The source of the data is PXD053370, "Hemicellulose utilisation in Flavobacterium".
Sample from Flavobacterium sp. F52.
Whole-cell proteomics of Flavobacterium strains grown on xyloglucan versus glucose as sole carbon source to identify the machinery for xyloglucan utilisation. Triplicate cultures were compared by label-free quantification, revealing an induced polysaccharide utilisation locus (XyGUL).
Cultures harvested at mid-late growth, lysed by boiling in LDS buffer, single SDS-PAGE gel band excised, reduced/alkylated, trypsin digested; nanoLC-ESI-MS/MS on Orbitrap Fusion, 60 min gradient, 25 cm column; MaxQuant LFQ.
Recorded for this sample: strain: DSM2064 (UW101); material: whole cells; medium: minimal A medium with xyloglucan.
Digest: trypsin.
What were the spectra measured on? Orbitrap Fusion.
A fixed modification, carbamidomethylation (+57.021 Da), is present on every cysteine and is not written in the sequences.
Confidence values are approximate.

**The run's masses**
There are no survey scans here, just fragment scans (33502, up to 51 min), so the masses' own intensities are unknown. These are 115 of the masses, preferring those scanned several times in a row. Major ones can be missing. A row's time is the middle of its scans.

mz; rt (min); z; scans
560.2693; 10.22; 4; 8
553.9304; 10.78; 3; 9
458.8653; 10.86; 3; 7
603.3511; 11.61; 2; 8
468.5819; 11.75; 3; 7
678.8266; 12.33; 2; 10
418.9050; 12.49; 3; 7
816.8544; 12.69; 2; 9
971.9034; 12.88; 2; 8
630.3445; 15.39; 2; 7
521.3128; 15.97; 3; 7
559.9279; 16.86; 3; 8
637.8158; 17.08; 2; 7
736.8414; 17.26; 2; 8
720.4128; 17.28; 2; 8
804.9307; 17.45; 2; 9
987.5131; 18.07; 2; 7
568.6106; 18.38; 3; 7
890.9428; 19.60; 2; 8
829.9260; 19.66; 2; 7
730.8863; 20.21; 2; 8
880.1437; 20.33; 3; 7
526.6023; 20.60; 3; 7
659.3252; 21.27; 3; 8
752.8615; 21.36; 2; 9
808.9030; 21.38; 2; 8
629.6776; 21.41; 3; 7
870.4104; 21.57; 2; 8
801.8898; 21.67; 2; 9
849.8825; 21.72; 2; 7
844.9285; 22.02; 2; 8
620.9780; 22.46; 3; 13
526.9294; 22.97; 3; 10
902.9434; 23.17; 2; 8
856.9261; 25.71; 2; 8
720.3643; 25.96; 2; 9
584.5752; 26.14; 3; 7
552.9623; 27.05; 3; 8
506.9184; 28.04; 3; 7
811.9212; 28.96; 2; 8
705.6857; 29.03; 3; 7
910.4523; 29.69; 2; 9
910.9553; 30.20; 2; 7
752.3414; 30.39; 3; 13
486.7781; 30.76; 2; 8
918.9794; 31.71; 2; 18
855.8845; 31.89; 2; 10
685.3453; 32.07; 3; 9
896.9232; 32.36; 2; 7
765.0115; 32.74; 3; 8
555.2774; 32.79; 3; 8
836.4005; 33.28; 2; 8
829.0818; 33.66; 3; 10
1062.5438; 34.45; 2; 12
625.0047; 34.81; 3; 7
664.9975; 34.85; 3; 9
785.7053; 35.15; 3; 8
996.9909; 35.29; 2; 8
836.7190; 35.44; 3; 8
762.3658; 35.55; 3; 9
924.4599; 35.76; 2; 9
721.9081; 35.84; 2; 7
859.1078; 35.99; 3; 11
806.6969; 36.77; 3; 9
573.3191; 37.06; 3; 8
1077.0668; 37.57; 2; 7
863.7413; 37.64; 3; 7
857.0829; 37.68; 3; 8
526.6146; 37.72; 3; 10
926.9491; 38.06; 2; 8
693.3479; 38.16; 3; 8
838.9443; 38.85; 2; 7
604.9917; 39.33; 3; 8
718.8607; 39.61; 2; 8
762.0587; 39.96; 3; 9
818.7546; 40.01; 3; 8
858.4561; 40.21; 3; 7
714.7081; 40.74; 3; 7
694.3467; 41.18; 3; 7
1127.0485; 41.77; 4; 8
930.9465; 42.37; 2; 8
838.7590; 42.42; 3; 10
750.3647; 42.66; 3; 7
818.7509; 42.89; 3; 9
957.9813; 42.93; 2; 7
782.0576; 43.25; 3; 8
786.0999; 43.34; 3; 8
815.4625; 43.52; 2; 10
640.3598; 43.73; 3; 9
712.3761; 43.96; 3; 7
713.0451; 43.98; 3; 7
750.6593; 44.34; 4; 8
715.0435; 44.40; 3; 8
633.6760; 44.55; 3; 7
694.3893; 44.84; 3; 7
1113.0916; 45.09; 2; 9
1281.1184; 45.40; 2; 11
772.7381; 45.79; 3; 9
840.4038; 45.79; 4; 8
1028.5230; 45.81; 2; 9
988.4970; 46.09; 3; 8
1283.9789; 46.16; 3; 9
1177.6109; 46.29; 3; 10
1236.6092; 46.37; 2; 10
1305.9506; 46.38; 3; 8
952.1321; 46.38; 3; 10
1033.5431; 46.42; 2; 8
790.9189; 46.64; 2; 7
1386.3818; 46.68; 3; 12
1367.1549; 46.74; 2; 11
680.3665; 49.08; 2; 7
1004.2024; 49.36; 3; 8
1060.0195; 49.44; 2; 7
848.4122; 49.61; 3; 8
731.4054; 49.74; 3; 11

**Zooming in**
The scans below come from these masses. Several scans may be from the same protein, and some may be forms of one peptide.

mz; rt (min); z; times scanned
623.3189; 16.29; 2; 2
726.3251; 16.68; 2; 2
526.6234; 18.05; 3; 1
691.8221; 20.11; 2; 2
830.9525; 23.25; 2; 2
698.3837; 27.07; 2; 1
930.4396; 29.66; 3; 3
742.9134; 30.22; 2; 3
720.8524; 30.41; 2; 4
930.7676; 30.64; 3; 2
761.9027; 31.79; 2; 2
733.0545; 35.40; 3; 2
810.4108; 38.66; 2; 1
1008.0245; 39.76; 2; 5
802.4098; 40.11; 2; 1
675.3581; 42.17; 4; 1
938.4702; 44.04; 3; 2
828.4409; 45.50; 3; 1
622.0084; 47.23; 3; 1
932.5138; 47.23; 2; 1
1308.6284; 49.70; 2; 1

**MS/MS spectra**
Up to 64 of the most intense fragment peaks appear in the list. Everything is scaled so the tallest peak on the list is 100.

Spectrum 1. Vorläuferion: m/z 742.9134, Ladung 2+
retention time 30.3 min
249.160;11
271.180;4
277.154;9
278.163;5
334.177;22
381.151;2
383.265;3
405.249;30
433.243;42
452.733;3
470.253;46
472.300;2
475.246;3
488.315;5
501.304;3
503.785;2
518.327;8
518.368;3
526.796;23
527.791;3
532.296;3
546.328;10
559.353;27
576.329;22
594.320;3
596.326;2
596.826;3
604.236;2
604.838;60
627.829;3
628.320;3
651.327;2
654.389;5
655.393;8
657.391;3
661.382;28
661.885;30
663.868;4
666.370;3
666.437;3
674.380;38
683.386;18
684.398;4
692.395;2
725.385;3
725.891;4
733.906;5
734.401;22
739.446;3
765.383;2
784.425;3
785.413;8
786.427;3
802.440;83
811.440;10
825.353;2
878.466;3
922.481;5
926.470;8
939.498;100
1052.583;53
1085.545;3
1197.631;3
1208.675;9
Shortlist:
  YLGVIHQDASLLR	near certain
Assigned peaks: 249.160 = a2; 277.154 = b2; 334.177 = b3; 381.151 = int(HQD); 383.265 = int(LGVI); 405.249 = a4; 433.243 = b4; 470.253 = y8++; 488.315 = y4; 526.796 = y9++; 546.328 = b5; 559.353 = y5; 576.329 = y10++; 596.326 = y11-NH3++; 596.826 = y11-NH3++ isotope; 604.838 = y11++; 655.393 = a6; 661.382 = y12++; 661.885 = y12++ isotope; 674.380 = y6; 683.386 = b6; 733.906 = precursor-H2O++; 734.401 = precursor-NH3++; 784.425 = y7-H2O; 785.413 = y7-NH3; 802.440 = y7; 811.440 = b7; 922.481 = y8-NH3; 926.470 = b8; 939.498 = y8; 1052.583 = y9; 1197.631 = b11; 1208.675 = y11

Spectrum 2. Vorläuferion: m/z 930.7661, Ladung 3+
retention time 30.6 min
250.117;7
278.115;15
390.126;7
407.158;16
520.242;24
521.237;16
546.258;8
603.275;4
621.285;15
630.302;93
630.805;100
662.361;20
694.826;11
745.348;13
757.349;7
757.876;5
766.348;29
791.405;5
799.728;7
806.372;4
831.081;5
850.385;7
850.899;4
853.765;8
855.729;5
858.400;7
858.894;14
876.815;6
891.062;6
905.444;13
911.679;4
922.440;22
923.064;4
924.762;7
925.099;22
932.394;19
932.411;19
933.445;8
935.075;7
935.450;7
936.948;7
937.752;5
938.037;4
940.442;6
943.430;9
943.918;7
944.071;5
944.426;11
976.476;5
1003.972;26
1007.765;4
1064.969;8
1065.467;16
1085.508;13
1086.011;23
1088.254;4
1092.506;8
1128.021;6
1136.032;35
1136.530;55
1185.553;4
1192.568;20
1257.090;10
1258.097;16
Shortlist:
  NYEITYYKPETEPAN(deam)ANEPNYIR	very likely
Assigned peaks: 250.117 = a2; 278.115 = b2; 390.126 = b3-NH3; 407.158 = b3; 520.242 = b4; 546.258 = y9++; 603.275 = b5-H2O; 621.285 = b5; 630.302 = y11++; 630.805 = y11++ isotope; 662.361 = y5; 694.826 = y12++; 745.348 = y13++; 757.349 = b12-H2O++; 766.348 = b12++; 791.405 = y6; 806.372 = b13-NH3++; 850.385 = b14++; 858.400 = y15++; 858.894 = y15++ isotope; 905.444 = y7; 922.440 = y16++; 924.762 = precursor-H2O+++; 925.099 = precursor-NH3+++; 943.430 = b16++; 976.476 = y8; 1003.972 = y17++; 1064.969 = b18++; 1065.467 = b18++ isotope; 1085.508 = y18++; 1086.011 = y18++ isotope; 1136.032 = y19++; 1136.530 = y19++ isotope; 1192.568 = y20++; 1257.090 = y21++

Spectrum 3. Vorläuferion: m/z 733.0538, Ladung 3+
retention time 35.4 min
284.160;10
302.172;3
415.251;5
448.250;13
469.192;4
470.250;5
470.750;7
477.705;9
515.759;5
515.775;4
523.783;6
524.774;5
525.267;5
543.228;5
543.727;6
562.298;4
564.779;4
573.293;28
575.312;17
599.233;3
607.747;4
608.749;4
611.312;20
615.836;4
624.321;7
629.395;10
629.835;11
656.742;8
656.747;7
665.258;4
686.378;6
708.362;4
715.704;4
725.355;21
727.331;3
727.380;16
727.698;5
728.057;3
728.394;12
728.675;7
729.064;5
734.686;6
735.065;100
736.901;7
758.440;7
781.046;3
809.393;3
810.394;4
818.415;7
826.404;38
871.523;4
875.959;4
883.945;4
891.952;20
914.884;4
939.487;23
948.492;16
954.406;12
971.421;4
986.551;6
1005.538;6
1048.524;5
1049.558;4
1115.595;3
Shortlist:
  TSIIFDKNEPIITNYATTR	near certain
Assigned peaks: 284.160 = b3-H2O; 302.172 = b3; 415.251 = b4; 448.250 = y4; 470.250 = y8++; 515.759 = b9-H2O++; 564.779 = b10-NH3++; 573.293 = b10++; 575.312 = y10++; 611.312 = y5; 629.835 = b11++; 686.378 = b12++; 725.355 = y6; 727.380 = precursor-NH3+++; 728.394 = b13-NH3++; 736.901 = b13++; 818.415 = y14++; 826.404 = y7; 891.952 = y15++; 939.487 = y8; 948.492 = y16++; 1048.524 = b9
Another precursor seems to contribute: YRYENNNMEDLEQQLIK [z=3] - 629.395 = y5; 758.440 = y6; 871.523 = y7; 954.406 = b7; 986.551 = y8; 1115.595 = y9

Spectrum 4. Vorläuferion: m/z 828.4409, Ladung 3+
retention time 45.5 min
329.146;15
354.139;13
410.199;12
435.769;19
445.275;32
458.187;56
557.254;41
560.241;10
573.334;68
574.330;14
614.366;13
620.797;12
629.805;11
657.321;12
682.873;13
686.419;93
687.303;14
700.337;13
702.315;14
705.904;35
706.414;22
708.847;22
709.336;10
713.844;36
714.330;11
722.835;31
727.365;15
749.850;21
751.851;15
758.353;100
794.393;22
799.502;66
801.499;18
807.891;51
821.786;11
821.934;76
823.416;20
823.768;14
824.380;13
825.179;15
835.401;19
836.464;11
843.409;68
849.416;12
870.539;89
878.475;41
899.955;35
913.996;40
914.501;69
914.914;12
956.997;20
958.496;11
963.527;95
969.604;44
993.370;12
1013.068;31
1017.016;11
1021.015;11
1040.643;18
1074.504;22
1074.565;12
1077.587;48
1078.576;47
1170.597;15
Shortlist:
  LKPFEADNGTPSWAVALLQNIAK	very likely
Assigned peaks: 435.769 = y8++; 445.275 = y4; 573.334 = y5; 620.797 = b12-NH3++; 686.419 = y6; 705.904 = y13++; 799.502 = y7; 870.539 = y8; 969.604 = y9; 1040.643 = y10
Another precursor seems to contribute: DNVEVVAINDLLDVDHLAYLLK [z=3] - 329.146 = b3; 458.187 = b4; 557.254 = b5; 727.365 = b7

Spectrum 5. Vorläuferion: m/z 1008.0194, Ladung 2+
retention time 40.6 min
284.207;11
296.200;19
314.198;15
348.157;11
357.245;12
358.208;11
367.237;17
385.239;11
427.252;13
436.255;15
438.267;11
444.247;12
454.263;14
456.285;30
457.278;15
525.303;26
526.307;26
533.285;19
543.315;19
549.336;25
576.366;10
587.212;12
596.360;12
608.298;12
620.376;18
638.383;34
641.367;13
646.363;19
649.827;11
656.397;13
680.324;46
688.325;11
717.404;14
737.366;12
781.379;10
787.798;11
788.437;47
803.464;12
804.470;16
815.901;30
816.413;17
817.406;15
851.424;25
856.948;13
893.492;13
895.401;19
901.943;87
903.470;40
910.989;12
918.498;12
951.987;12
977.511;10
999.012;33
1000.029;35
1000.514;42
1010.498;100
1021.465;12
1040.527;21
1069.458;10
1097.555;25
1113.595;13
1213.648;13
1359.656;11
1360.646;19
Shortlist:
  IVTAASLFDGHDAAINIMR	near certain
Protein: Fused isobutyryl-CoA mutase (scpA_1, A0AAC9GHU3, Flavobacterium anhuiense)
Assigned peaks: 296.200 = b3-H2O; 367.237 = b4-H2O; 385.239 = b4; 438.267 = b5-H2O; 456.285 = b5; 525.303 = b6-H2O; 533.285 = y4; 543.315 = b6; 638.383 = b7-H2O; 646.363 = y5; 649.827 = b13++; 656.397 = b7; 680.324 = y12++; 717.404 = y6; 788.437 = y7; 803.464 = b8; 815.901 = y15++; 851.424 = y16++; 901.943 = y17++; 903.470 = y8; 918.498 = b9; 999.012 = precursor-H2O++; 1040.527 = y9; 1097.555 = y10; 1359.656 = y12

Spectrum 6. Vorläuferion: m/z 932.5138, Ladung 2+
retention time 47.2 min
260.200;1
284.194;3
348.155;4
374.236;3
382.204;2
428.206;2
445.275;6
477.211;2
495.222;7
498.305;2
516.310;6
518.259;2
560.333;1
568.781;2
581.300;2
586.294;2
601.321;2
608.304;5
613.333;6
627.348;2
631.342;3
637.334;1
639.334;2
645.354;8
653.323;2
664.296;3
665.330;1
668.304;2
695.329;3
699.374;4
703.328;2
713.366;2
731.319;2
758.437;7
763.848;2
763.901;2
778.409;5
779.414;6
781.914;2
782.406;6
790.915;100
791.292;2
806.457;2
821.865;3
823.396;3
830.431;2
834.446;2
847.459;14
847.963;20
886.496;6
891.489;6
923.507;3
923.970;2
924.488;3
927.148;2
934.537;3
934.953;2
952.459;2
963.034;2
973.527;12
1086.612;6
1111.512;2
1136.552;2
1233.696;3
Shortlist:
  GIIPSYFLSQIEAALNK	near certain
Assigned peaks: 284.194 = b3; 348.155 = int(PSY); 374.236 = y3; 445.275 = y4; 495.222 = int(PSYF); 516.310 = y5; 608.304 = int(PSYFL); 613.333 = b6-H2O; 627.348 = y6-H2O; 631.342 = b6; 645.354 = y6; 758.437 = y7; 778.409 = b7; 781.914 = y14-H2O++; 782.406 = y14-NH3++; 790.915 = y14++; 847.459 = y15++; 847.963 = y15++ isotope; 886.496 = y8; 891.489 = b8; 923.507 = precursor-H2O++; 973.527 = y9; 1086.612 = y10

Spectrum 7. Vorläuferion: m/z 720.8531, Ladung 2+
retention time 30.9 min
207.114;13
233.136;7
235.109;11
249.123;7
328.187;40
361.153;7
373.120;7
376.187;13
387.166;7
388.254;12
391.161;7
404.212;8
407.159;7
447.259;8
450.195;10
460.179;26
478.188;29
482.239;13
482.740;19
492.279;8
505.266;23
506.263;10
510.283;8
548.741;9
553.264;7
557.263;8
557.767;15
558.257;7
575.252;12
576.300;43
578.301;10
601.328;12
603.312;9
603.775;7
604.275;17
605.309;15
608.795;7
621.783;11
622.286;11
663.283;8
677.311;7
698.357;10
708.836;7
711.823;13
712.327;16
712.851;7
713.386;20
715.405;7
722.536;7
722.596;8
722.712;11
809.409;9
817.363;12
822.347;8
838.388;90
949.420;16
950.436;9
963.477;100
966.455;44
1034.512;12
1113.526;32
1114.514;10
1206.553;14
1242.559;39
Shortlist:
  VVEFQDFATEQK	near certain
Protein: Large ribosomal subunit protein uL3 (rplC, A0AAC9D4B3, Flavobacterium anhuiense)
Assigned peaks: 328.187 = b3; 376.187 = int(VEF); 391.161 = int(FQD); 404.212 = y3; 505.266 = y4; 548.741 = y9-NH3++; 557.263 = y9++; 576.300 = y5; 603.312 = b5; 621.783 = y10++; 622.286 = y10++ isotope; 712.327 = precursor-NH3++; 838.388 = y7; 949.420 = y8-NH3; 966.455 = y8; 1113.526 = y9; 1242.559 = y10
Another precursor seems to contribute: SFGDAPGGFSEELK [z=2] - 235.109 = b2; 407.159 = b4; 605.309 = y5; 963.477 = y9; 1034.512 = y10

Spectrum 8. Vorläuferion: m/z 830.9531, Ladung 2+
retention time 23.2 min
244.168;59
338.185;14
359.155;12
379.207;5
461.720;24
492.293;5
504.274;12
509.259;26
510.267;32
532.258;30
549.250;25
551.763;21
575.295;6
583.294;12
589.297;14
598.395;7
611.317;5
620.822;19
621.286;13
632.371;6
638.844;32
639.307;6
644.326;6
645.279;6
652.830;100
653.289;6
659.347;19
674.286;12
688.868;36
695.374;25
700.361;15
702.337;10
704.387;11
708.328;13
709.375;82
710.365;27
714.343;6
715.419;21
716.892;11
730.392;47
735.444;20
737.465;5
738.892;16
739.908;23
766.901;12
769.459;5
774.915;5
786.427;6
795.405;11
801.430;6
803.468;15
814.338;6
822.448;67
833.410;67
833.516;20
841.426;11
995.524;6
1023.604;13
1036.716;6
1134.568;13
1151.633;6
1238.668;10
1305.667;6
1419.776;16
Shortlist:
  IATHSESLSHLQIPK	near certain
Protein: Fused isobutyryl-CoA mutase (scpA_1, A0AAC9GHU3, Flavobacterium anhuiense)
Assigned peaks: 244.168 = y2; 379.207 = int(HLQ); 492.293 = int(HLQI); 510.267 = b5; 532.258 = b10++; 598.395 = y5; 611.317 = y11-NH3++; 639.307 = b6; 644.326 = b12-NH3++; 652.830 = b12++; 700.361 = b13-H2O++; 708.328 = b7-H2O; 709.375 = b13++; 730.392 = y13-NH3++; 735.444 = y6; 738.892 = y13++; 822.448 = precursor-NH3++; 1151.633 = y10; 1238.668 = y11

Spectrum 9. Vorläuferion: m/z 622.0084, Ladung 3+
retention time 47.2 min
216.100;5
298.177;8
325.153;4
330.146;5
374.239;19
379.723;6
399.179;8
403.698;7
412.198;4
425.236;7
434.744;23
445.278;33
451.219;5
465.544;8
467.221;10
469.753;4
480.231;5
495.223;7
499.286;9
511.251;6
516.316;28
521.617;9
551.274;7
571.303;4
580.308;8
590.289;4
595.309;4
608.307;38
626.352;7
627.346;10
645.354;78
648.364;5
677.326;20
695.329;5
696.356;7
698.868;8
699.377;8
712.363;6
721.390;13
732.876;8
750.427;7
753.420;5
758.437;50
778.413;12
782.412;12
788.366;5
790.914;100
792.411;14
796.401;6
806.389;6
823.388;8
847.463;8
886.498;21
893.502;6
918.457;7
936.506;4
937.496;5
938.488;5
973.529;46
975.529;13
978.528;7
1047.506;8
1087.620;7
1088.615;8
Same neutral mass as scan 6, in a different charge state and at about the same time. The peaks in common include scan 6's y4, y5, y6, y7, y8, y9, y14++ and y15++.
Shortlist:
  GIIPSYFLSQIEAALNK	near certain
Assigned peaks: 298.177 = int(IPS); 374.239 = y3; 379.723 = y7++; 434.744 = y8-H2O++; 445.278 = y4; 495.223 = int(PSYF); 499.286 = y5-NH3; 511.251 = int(SYFL); 516.316 = y5; 608.307 = int(PSYFL); 627.346 = y6-H2O; 645.354 = y6; 698.868 = y12++; 758.437 = y7; 778.413 = b7; 782.412 = y14-NH3++; 790.914 = y14++; 847.463 = y15++; 886.498 = y8; 973.529 = y9; 978.528 = b9

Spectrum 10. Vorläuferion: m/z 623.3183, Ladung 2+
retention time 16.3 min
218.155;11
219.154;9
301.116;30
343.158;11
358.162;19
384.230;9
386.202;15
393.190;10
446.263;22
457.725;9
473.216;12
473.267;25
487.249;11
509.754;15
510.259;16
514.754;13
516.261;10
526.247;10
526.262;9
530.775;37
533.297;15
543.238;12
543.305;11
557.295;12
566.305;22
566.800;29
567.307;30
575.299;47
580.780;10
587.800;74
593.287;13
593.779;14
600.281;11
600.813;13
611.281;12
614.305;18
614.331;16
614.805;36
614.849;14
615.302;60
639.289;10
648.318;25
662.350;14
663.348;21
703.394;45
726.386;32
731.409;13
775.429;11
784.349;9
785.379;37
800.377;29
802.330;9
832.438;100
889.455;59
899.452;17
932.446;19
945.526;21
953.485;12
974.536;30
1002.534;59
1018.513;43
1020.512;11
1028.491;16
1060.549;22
Shortlist:
  ANDLEKEVEAK	very likely
Assigned peaks: 301.116 = b3; 343.158 = int(NDL); 358.162 = int(DLE); 446.263 = y4; 473.267 = y8++; 514.754 = b9++; 530.775 = y9++; 543.238 = b5; 557.295 = y5-H2O; 575.299 = y5; 587.800 = y10++; 614.305 = precursor-H2O++; 614.805 = precursor-NH3++; 703.394 = y6; 800.377 = b7; 832.438 = y7; 899.452 = b8; 945.526 = y8; 1028.491 = b9; 1060.549 = y9
Another precursor seems to contribute: SEVFHSDEGLK [z=2] - 648.318 = y6; 785.379 = y7; 802.330 = b7; 932.446 = y8

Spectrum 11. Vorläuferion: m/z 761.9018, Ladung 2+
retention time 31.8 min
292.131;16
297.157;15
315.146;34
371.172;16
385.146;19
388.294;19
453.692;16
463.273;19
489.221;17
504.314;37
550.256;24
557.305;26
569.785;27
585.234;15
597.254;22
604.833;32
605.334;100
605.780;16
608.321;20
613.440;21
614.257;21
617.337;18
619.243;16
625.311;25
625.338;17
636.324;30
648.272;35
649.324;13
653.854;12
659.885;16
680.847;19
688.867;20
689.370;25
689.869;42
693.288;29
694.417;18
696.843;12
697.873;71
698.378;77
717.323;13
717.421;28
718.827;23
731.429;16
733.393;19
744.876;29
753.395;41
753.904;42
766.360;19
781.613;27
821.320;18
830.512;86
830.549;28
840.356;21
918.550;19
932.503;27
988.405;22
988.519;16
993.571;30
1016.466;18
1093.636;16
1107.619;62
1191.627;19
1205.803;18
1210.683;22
Shortlist:
  GAWTNYIQNSLKK	near certain
Assigned peaks: 315.146 = b3; 388.294 = y3; 604.833 = y10++; 688.867 = y11-H2O++; 689.370 = y11-NH3++; 693.288 = b6; 697.873 = y11++; 698.378 = y11++ isotope; 717.421 = y6; 733.393 = y12++; 753.395 = precursor-NH3++; 753.904 = precursor-NH3++ isotope; 830.512 = y7; 993.571 = y8; 1107.619 = y9; 1191.627 = y10-NH3

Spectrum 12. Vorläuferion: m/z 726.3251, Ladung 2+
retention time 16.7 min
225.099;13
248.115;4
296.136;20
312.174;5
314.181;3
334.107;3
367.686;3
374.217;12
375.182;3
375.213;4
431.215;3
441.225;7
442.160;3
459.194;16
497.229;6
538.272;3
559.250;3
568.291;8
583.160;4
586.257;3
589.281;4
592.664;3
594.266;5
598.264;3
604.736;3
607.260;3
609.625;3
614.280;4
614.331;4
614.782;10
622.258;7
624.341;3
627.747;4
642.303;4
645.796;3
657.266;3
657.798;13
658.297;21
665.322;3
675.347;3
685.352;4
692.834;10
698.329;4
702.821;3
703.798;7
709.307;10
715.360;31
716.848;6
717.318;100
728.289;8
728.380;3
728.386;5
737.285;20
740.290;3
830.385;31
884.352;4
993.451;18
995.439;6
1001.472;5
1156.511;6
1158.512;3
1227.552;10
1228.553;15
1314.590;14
Shortlist:
  HSAYYDFGAQHR	near certain
Protein: Acyl-CoA thioester hydrolase (SAMN02927916_1303, A0ABY0LGP4, Flavobacterium anhuiense)
Assigned peaks: 225.099 = b2; 296.136 = b3; 312.174 = y2; 442.160 = int(YYD); 459.194 = b4; 497.229 = y8++; 568.291 = y5; 594.266 = a5; 614.280 = y10++; 622.258 = b5; 657.798 = y11++; 658.297 = y11++ isotope; 698.329 = y6-NH3; 715.360 = y6; 717.318 = precursor-H2O++; 737.285 = b6; 830.385 = y7; 884.352 = b7; 993.451 = y8; 1156.511 = y9; 1227.552 = y10; 1228.553 = y10 isotope; 1314.590 = y11

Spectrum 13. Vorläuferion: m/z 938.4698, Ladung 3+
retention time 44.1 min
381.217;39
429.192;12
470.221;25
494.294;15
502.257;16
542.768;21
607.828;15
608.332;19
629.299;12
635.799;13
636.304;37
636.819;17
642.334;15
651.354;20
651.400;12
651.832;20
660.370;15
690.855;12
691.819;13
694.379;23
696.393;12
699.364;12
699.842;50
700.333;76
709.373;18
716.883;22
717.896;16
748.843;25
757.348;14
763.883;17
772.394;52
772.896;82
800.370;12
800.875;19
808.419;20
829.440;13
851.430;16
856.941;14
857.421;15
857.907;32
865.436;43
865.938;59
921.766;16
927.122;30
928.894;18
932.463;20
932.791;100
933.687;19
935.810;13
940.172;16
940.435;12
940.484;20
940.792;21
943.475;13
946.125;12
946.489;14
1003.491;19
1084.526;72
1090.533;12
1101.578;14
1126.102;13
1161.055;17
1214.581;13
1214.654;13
Shortlist:
  WGFLKPDGTVLSNQWFENAELFSK	very likely
Assigned peaks: 381.217 = y3; 470.221 = int(PDGTV); 494.294 = y4; 542.768 = y9++; 607.828 = b11++; 608.332 = b11++ isotope; 635.799 = y10++; 642.334 = b12-H2O++; 651.354 = b12++; 694.379 = y6; 699.364 = b13-H2O++; 699.842 = y11++; 763.883 = b14-NH3++; 772.394 = b14++; 772.896 = b14++ isotope; 800.370 = y13++; 800.875 = y13++ isotope; 808.419 = y7; 856.941 = b15-NH3++; 865.436 = b15++; 865.938 = b15++ isotope; 932.463 = precursor-H2O+++; 932.791 = precursor-NH3+++; 1003.491 = b17++; 1084.526 = y9; 1101.578 = b10; 1214.654 = b11

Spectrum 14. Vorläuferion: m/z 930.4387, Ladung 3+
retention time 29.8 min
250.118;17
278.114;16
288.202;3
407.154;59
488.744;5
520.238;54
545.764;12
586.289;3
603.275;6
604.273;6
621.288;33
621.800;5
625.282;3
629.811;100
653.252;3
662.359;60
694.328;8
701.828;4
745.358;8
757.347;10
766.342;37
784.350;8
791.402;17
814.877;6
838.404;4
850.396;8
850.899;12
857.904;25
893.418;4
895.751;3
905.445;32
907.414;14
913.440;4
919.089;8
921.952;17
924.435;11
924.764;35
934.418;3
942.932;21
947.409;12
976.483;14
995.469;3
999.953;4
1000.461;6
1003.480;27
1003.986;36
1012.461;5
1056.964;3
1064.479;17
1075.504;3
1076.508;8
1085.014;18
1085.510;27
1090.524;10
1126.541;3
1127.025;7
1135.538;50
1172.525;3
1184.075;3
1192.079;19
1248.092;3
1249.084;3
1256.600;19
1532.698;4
Compared with scan 2, this peptide measures about 0.98 Da lighter. The peaks in common include scan 2's b4, b5, b12++, b14++, y5, y6, y7 and y8. Shifted by that mass, divided by the ion's charge: that scan's b16++ to 942.932, b18++ to 1064.479, y9++ to 545.764, y11++ to 629.811, y12++ to 694.328.
Shortlist:
  NYEITYYKPETEPANANEPNYIR	near certain
Assigned peaks: 250.118 = a2; 278.114 = b2; 288.202 = y2; 407.154 = b3; 488.744 = y8++; 520.238 = b4; 545.764 = y9++; 603.275 = b5-H2O; 621.288 = b5; 625.282 = int(PETEPA); 629.811 = y11++; 662.359 = y5; 694.328 = y12++; 701.828 = b11++; 757.347 = b12-H2O++; 766.342 = b12++; 784.350 = b6; 791.402 = y6; 814.877 = b13++; 850.396 = b14++; 850.899 = b14++ isotope; 857.904 = y15++; 905.445 = y7; 907.414 = b15++; 913.440 = y16-NH3++; 921.952 = y16++; 924.435 = precursor-H2O+++; 924.764 = precursor-NH3+++; 934.418 = b16-NH3++; 942.932 = b16++; 947.409 = b7; 976.483 = y8; 999.953 = b17++; 1000.461 = b17++ isotope; 1003.480 = y17++; 1003.986 = y17++ isotope; 1064.479 = b18++; 1075.504 = b8; 1076.508 = y18-NH3++; 1085.014 = y18++; 1085.510 = y18++ isotope; 1090.524 = y9; 1126.541 = y19-H2O++; 1127.025 = y19-NH3++; 1135.538 = y19++; 1192.079 = y20++; 1248.092 = y21-NH3++; 1256.600 = y21++

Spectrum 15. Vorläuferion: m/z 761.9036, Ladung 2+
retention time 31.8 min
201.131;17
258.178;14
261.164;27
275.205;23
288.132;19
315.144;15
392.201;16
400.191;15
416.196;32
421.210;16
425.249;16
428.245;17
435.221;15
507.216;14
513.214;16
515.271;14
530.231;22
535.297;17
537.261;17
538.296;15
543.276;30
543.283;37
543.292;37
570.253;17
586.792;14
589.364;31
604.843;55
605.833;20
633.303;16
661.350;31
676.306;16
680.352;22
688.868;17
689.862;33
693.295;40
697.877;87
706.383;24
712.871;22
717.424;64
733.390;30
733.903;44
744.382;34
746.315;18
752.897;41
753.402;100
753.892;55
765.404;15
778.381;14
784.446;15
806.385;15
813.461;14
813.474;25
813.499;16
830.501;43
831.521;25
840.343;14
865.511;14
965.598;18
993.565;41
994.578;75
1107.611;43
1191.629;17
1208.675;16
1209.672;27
The same precursor as scan 11 and at about the same time. The peaks in common include scan 11's b6, y6, y7, y8, y9, y10++, y11++ and y12++.
Shortlist:
  GAWTNYIQNSLKK	near certain
Assigned peaks: 258.178 = y2-NH3; 275.205 = y2; 288.132 = int(WT); 315.144 = b3; 416.196 = b4; 513.214 = b5-NH3; 530.231 = b5; 589.364 = y5; 604.843 = y10++; 680.352 = b12-NH3++; 688.868 = y11-H2O++; 693.295 = b6; 697.877 = y11++; 717.424 = y6; 733.390 = y12++; 752.897 = precursor-H2O++; 753.402 = precursor-NH3++; 778.381 = a7; 806.385 = b7; 813.474 = y7-NH3; 830.501 = y7; 993.565 = y8; 1107.611 = y9; 1191.629 = y10-NH3; 1208.675 = y10

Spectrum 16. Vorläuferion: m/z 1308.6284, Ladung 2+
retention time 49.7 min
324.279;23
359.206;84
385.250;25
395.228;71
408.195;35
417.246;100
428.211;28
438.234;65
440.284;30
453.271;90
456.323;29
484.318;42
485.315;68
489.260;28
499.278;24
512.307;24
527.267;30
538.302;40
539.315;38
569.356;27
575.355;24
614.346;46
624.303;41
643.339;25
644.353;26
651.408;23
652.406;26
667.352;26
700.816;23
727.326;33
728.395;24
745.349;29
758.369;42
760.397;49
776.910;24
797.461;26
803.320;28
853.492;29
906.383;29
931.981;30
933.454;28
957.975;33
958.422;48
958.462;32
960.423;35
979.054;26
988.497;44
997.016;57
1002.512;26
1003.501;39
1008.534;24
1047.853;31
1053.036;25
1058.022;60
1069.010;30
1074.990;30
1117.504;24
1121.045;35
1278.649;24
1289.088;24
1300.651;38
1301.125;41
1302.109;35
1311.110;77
Shortlist: no reliable match

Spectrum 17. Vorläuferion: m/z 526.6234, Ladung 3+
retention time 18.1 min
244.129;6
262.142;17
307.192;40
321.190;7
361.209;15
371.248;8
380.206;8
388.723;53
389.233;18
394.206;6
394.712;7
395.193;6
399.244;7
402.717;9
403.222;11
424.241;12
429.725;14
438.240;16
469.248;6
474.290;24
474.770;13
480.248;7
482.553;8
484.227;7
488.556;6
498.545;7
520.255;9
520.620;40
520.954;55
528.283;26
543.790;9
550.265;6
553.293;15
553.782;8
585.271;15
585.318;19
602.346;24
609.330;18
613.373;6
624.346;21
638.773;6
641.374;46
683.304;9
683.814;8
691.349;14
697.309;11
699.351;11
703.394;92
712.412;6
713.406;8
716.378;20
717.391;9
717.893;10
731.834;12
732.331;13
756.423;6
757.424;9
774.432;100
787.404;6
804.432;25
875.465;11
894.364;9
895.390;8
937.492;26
Shortlist:
  KRNELYATQIVDK	near certain
Assigned peaks: 244.129 = y2-H2O; 262.142 = y2; 321.190 = b5++; 361.209 = y3; 371.248 = a3; 394.206 = b6-NH3++; 399.244 = b3; 402.717 = b6++; 429.725 = b7-NH3++; 438.240 = b7++; 469.248 = y8++; 474.290 = y4; 480.248 = b8-NH3++; 520.620 = precursor-H2O+++; 520.954 = precursor-NH3+++; 528.283 = b4; 543.790 = b9-H2O++; 585.318 = y5-NH3; 602.346 = y5; 609.330 = b10++; 613.373 = a5; 624.346 = b5-NH3; 641.374 = b5; 703.394 = y6; 716.378 = b12++; 756.423 = y7-H2O; 774.432 = y7; 787.404 = b6-NH3; 804.432 = b6; 875.465 = b7; 937.492 = y8

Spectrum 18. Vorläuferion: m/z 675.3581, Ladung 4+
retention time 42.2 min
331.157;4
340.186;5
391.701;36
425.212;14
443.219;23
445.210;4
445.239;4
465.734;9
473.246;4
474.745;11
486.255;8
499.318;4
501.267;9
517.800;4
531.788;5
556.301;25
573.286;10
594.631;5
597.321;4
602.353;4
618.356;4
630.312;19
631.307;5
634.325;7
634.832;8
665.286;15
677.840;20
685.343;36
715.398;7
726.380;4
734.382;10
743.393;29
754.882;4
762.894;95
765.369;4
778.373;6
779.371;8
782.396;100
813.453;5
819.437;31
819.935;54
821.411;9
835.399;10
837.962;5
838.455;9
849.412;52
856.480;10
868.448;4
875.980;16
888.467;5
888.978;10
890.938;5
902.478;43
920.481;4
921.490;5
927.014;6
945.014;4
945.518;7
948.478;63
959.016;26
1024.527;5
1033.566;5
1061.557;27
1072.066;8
Shortlist:
  YDRETIAVLLGISKDEIPEIMHR	near certain
Assigned peaks: 340.186 = int(EIP); 391.701 = y6++; 425.212 = b7++; 443.219 = y3; 465.734 = b8-H2O++; 474.745 = b8++; 486.255 = int(KDEI); 556.301 = y4; 634.325 = y10++; 634.832 = y10++ isotope; 665.286 = b5; 677.840 = y11++; 685.343 = y5; 734.382 = y12++; 762.894 = y13++; 765.369 = y6-NH3; 778.373 = b6; 782.396 = y6; 819.437 = y14++; 819.935 = y14++ isotope; 821.411 = a7; 837.962 = b15++; 849.412 = b7; 875.980 = y15++; 902.478 = b16++; 920.481 = a8; 948.478 = b8; 959.016 = b17++; 1024.527 = y8; 1033.566 = a9; 1061.557 = b9; 1072.066 = b19++

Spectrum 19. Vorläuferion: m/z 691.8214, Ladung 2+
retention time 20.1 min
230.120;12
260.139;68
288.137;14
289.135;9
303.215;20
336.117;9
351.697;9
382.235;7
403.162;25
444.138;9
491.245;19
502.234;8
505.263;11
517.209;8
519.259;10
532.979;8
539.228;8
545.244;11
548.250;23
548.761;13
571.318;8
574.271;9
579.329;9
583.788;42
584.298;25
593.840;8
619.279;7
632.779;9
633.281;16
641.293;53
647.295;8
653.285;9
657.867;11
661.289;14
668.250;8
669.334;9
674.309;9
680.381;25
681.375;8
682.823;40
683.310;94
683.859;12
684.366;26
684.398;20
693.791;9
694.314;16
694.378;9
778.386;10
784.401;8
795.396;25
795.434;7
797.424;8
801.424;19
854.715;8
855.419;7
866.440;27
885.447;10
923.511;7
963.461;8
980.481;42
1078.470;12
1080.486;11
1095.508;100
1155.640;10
Shortlist:
  TWDNADTFEKR	near certain
Assigned peaks: 260.139 = a2; 288.137 = b2; 303.215 = y2; 403.162 = b3; 517.209 = b4; 548.250 = y9++; 579.329 = y4; 632.779 = y10-NH3++; 641.293 = y10++; 680.381 = y5; 682.823 = precursor-H2O++; 683.310 = precursor-NH3++; 778.386 = y6-NH3; 795.396 = y6; 866.440 = y7; 963.461 = y8-NH3; 980.481 = y8; 1078.470 = y9-NH3; 1095.508 = y9

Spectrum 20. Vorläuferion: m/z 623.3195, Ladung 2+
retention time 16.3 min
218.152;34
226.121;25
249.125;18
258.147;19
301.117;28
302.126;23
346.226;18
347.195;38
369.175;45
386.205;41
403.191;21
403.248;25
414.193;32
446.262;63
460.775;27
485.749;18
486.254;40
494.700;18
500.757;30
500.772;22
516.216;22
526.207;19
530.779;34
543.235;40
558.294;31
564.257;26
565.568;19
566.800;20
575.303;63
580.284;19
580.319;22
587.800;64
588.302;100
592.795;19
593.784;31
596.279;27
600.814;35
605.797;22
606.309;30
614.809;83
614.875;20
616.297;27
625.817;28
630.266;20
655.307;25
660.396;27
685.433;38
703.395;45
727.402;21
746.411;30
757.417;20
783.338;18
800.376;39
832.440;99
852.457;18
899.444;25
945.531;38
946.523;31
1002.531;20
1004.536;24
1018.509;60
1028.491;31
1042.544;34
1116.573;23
Same precursor as scan 10 and at about the same time. Recurring here: that scan's b9, y4, y5, y6, y7, y8, y9++ and y10++.
Shortlist:
  ANDLEKEVEAK	very likely
Assigned peaks: 218.152 = y2; 301.117 = b3; 347.195 = y3; 386.205 = a4; 414.193 = b4; 446.262 = y4; 486.254 = int(DLEK); 526.207 = b5-NH3; 530.779 = y9++; 543.235 = b5; 575.303 = y5; 587.800 = y10++; 614.809 = precursor-NH3++; 703.395 = y6; 783.338 = b7-NH3; 800.376 = b7; 832.440 = y7; 899.444 = b8; 945.531 = y8; 1028.491 = b9; 1042.544 = y9-H2O

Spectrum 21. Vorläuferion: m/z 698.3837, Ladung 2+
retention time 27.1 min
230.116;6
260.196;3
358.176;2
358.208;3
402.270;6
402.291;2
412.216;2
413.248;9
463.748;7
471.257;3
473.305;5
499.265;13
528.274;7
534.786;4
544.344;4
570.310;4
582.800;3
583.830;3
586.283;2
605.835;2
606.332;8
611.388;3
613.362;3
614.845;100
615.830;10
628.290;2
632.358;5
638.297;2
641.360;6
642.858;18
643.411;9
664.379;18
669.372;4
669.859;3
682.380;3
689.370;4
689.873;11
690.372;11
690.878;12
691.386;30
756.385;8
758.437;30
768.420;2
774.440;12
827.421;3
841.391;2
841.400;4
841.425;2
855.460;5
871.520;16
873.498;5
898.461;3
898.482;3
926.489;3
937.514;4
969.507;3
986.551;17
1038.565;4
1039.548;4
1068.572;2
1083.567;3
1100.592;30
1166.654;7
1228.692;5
Shortlist:
  LRLEVYYTKPN	very likely
Protein: Putative lipoprotein (NU08_3004, A0A444VWZ1, Flavobacterium anhuiense)
Assigned peaks: 230.116 = y2; 358.208 = y3; 583.830 = b9++; 611.388 = b5; 632.358 = b10++; 689.370 = precursor-H2O++; 689.873 = precursor-NH3++; 690.372 = precursor-NH3++ isotope; 690.878 = precursor-NH3++ 2nd isotope; 774.440 = b6; 937.514 = b7; 1038.565 = b8; 1166.654 = b9

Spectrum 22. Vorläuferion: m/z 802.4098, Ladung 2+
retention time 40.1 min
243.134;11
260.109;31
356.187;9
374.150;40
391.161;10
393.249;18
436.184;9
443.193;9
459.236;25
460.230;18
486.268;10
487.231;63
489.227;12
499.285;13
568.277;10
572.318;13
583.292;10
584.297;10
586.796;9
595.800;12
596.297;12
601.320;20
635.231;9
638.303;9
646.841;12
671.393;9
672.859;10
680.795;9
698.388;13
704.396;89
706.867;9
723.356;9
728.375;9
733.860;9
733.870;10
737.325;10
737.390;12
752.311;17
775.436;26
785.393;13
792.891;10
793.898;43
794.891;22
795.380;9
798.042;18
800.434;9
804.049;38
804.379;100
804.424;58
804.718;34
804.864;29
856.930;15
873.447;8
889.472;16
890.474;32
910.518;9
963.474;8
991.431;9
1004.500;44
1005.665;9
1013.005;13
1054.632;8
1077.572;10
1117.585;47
Shortlist:
  MQNLLDNAPDVFVK	near certain
Assigned peaks: 260.109 = b2; 374.150 = b3; 393.249 = y3; 459.236 = a4; 487.231 = b4; 583.292 = b5-NH3; 672.859 = y12++; 704.396 = y6; 728.375 = y13-NH3++; 775.436 = y7; 793.898 = precursor-NH3++; 889.472 = y8; 1004.500 = y9; 1117.585 = y10

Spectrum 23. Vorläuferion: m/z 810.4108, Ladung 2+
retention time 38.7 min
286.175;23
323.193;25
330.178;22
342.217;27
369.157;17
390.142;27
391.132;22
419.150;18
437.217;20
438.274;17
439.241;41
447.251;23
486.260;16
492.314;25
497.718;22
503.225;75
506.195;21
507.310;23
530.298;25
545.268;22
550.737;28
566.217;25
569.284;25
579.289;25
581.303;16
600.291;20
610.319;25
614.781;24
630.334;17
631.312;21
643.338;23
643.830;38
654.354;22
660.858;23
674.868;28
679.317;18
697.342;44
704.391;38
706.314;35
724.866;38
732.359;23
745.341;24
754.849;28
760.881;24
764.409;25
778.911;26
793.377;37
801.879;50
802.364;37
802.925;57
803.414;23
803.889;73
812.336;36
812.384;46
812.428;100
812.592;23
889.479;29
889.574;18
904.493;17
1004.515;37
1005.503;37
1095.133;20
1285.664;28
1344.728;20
Relative to scan 22, the neutral mass is about 16.00 Da heavier. Recurring here: scan 22's y6, y8 and y9. Moved by the same mass: scan 22's b3 to 390.142, b4 to 503.225.
Shortlist:
  M(ox)QNLLDNAPDVFVK	very likely
Assigned peaks: 390.142 = b3; 492.314 = y4; 503.225 = b4; 704.391 = y6; 889.479 = y8; 1004.515 = y9; 1344.728 = y12

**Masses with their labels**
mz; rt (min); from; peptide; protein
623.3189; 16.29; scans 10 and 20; ANDLEKEVEAK; -
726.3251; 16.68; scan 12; HSAYYDFGAQHR; Acyl-CoA thioester hydrolase (A0ABY0LGP4)
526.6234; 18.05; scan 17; KRNELYATQIVDK; -
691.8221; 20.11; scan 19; TWDNADTFEKR; -
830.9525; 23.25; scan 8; IATHSESLSHLQIPK; Fused isobutyryl-CoA mutase (A0AAC9GHU3)
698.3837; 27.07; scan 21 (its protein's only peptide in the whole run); LRLEVYYTKPN; Putative lipoprotein (A0A444VWZ1) (rests on one peptide)
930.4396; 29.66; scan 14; NYEITYYKPETEPANANEPNYIR; -
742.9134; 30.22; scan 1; YLGVIHQDASLLR; -
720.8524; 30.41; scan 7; VVEFQDFATEQK; rplC
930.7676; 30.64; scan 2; NYEITYYKPETEPAN(deam)ANEPNYIR; -
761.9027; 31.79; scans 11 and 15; GAWTNYIQNSLKK; -
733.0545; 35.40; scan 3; TSIIFDKNEPIITNYATTR; -
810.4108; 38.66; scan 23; M(ox)QNLLDNAPDVFVK; -
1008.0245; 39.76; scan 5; IVTAASLFDGHDAAINIMR; Fused isobutyryl-CoA mutase (A0AAC9GHU3)
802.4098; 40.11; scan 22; MQNLLDNAPDVFVK; -
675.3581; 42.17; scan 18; YDRETIAVLLGISKDEIPEIMHR; -
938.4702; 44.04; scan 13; WGFLKPDGTVLSNQWFENAELFSK; -
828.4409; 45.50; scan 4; LKPFEADNGTPSWAVALLQNIAK; -
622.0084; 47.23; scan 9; GIIPSYFLSQIEAALNK; -
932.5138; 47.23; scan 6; GIIPSYFLSQIEAALNK; -
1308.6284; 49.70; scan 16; unlabelled; -

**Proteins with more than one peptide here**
- Scans 5 and 8: 2 peptides of Fused isobutyryl-CoA mutase (scpA_1, A0AAC9GHU3, Flavobacterium anhuiense). These scans cover residues 15-33 and 548-562 of its 1146 residues.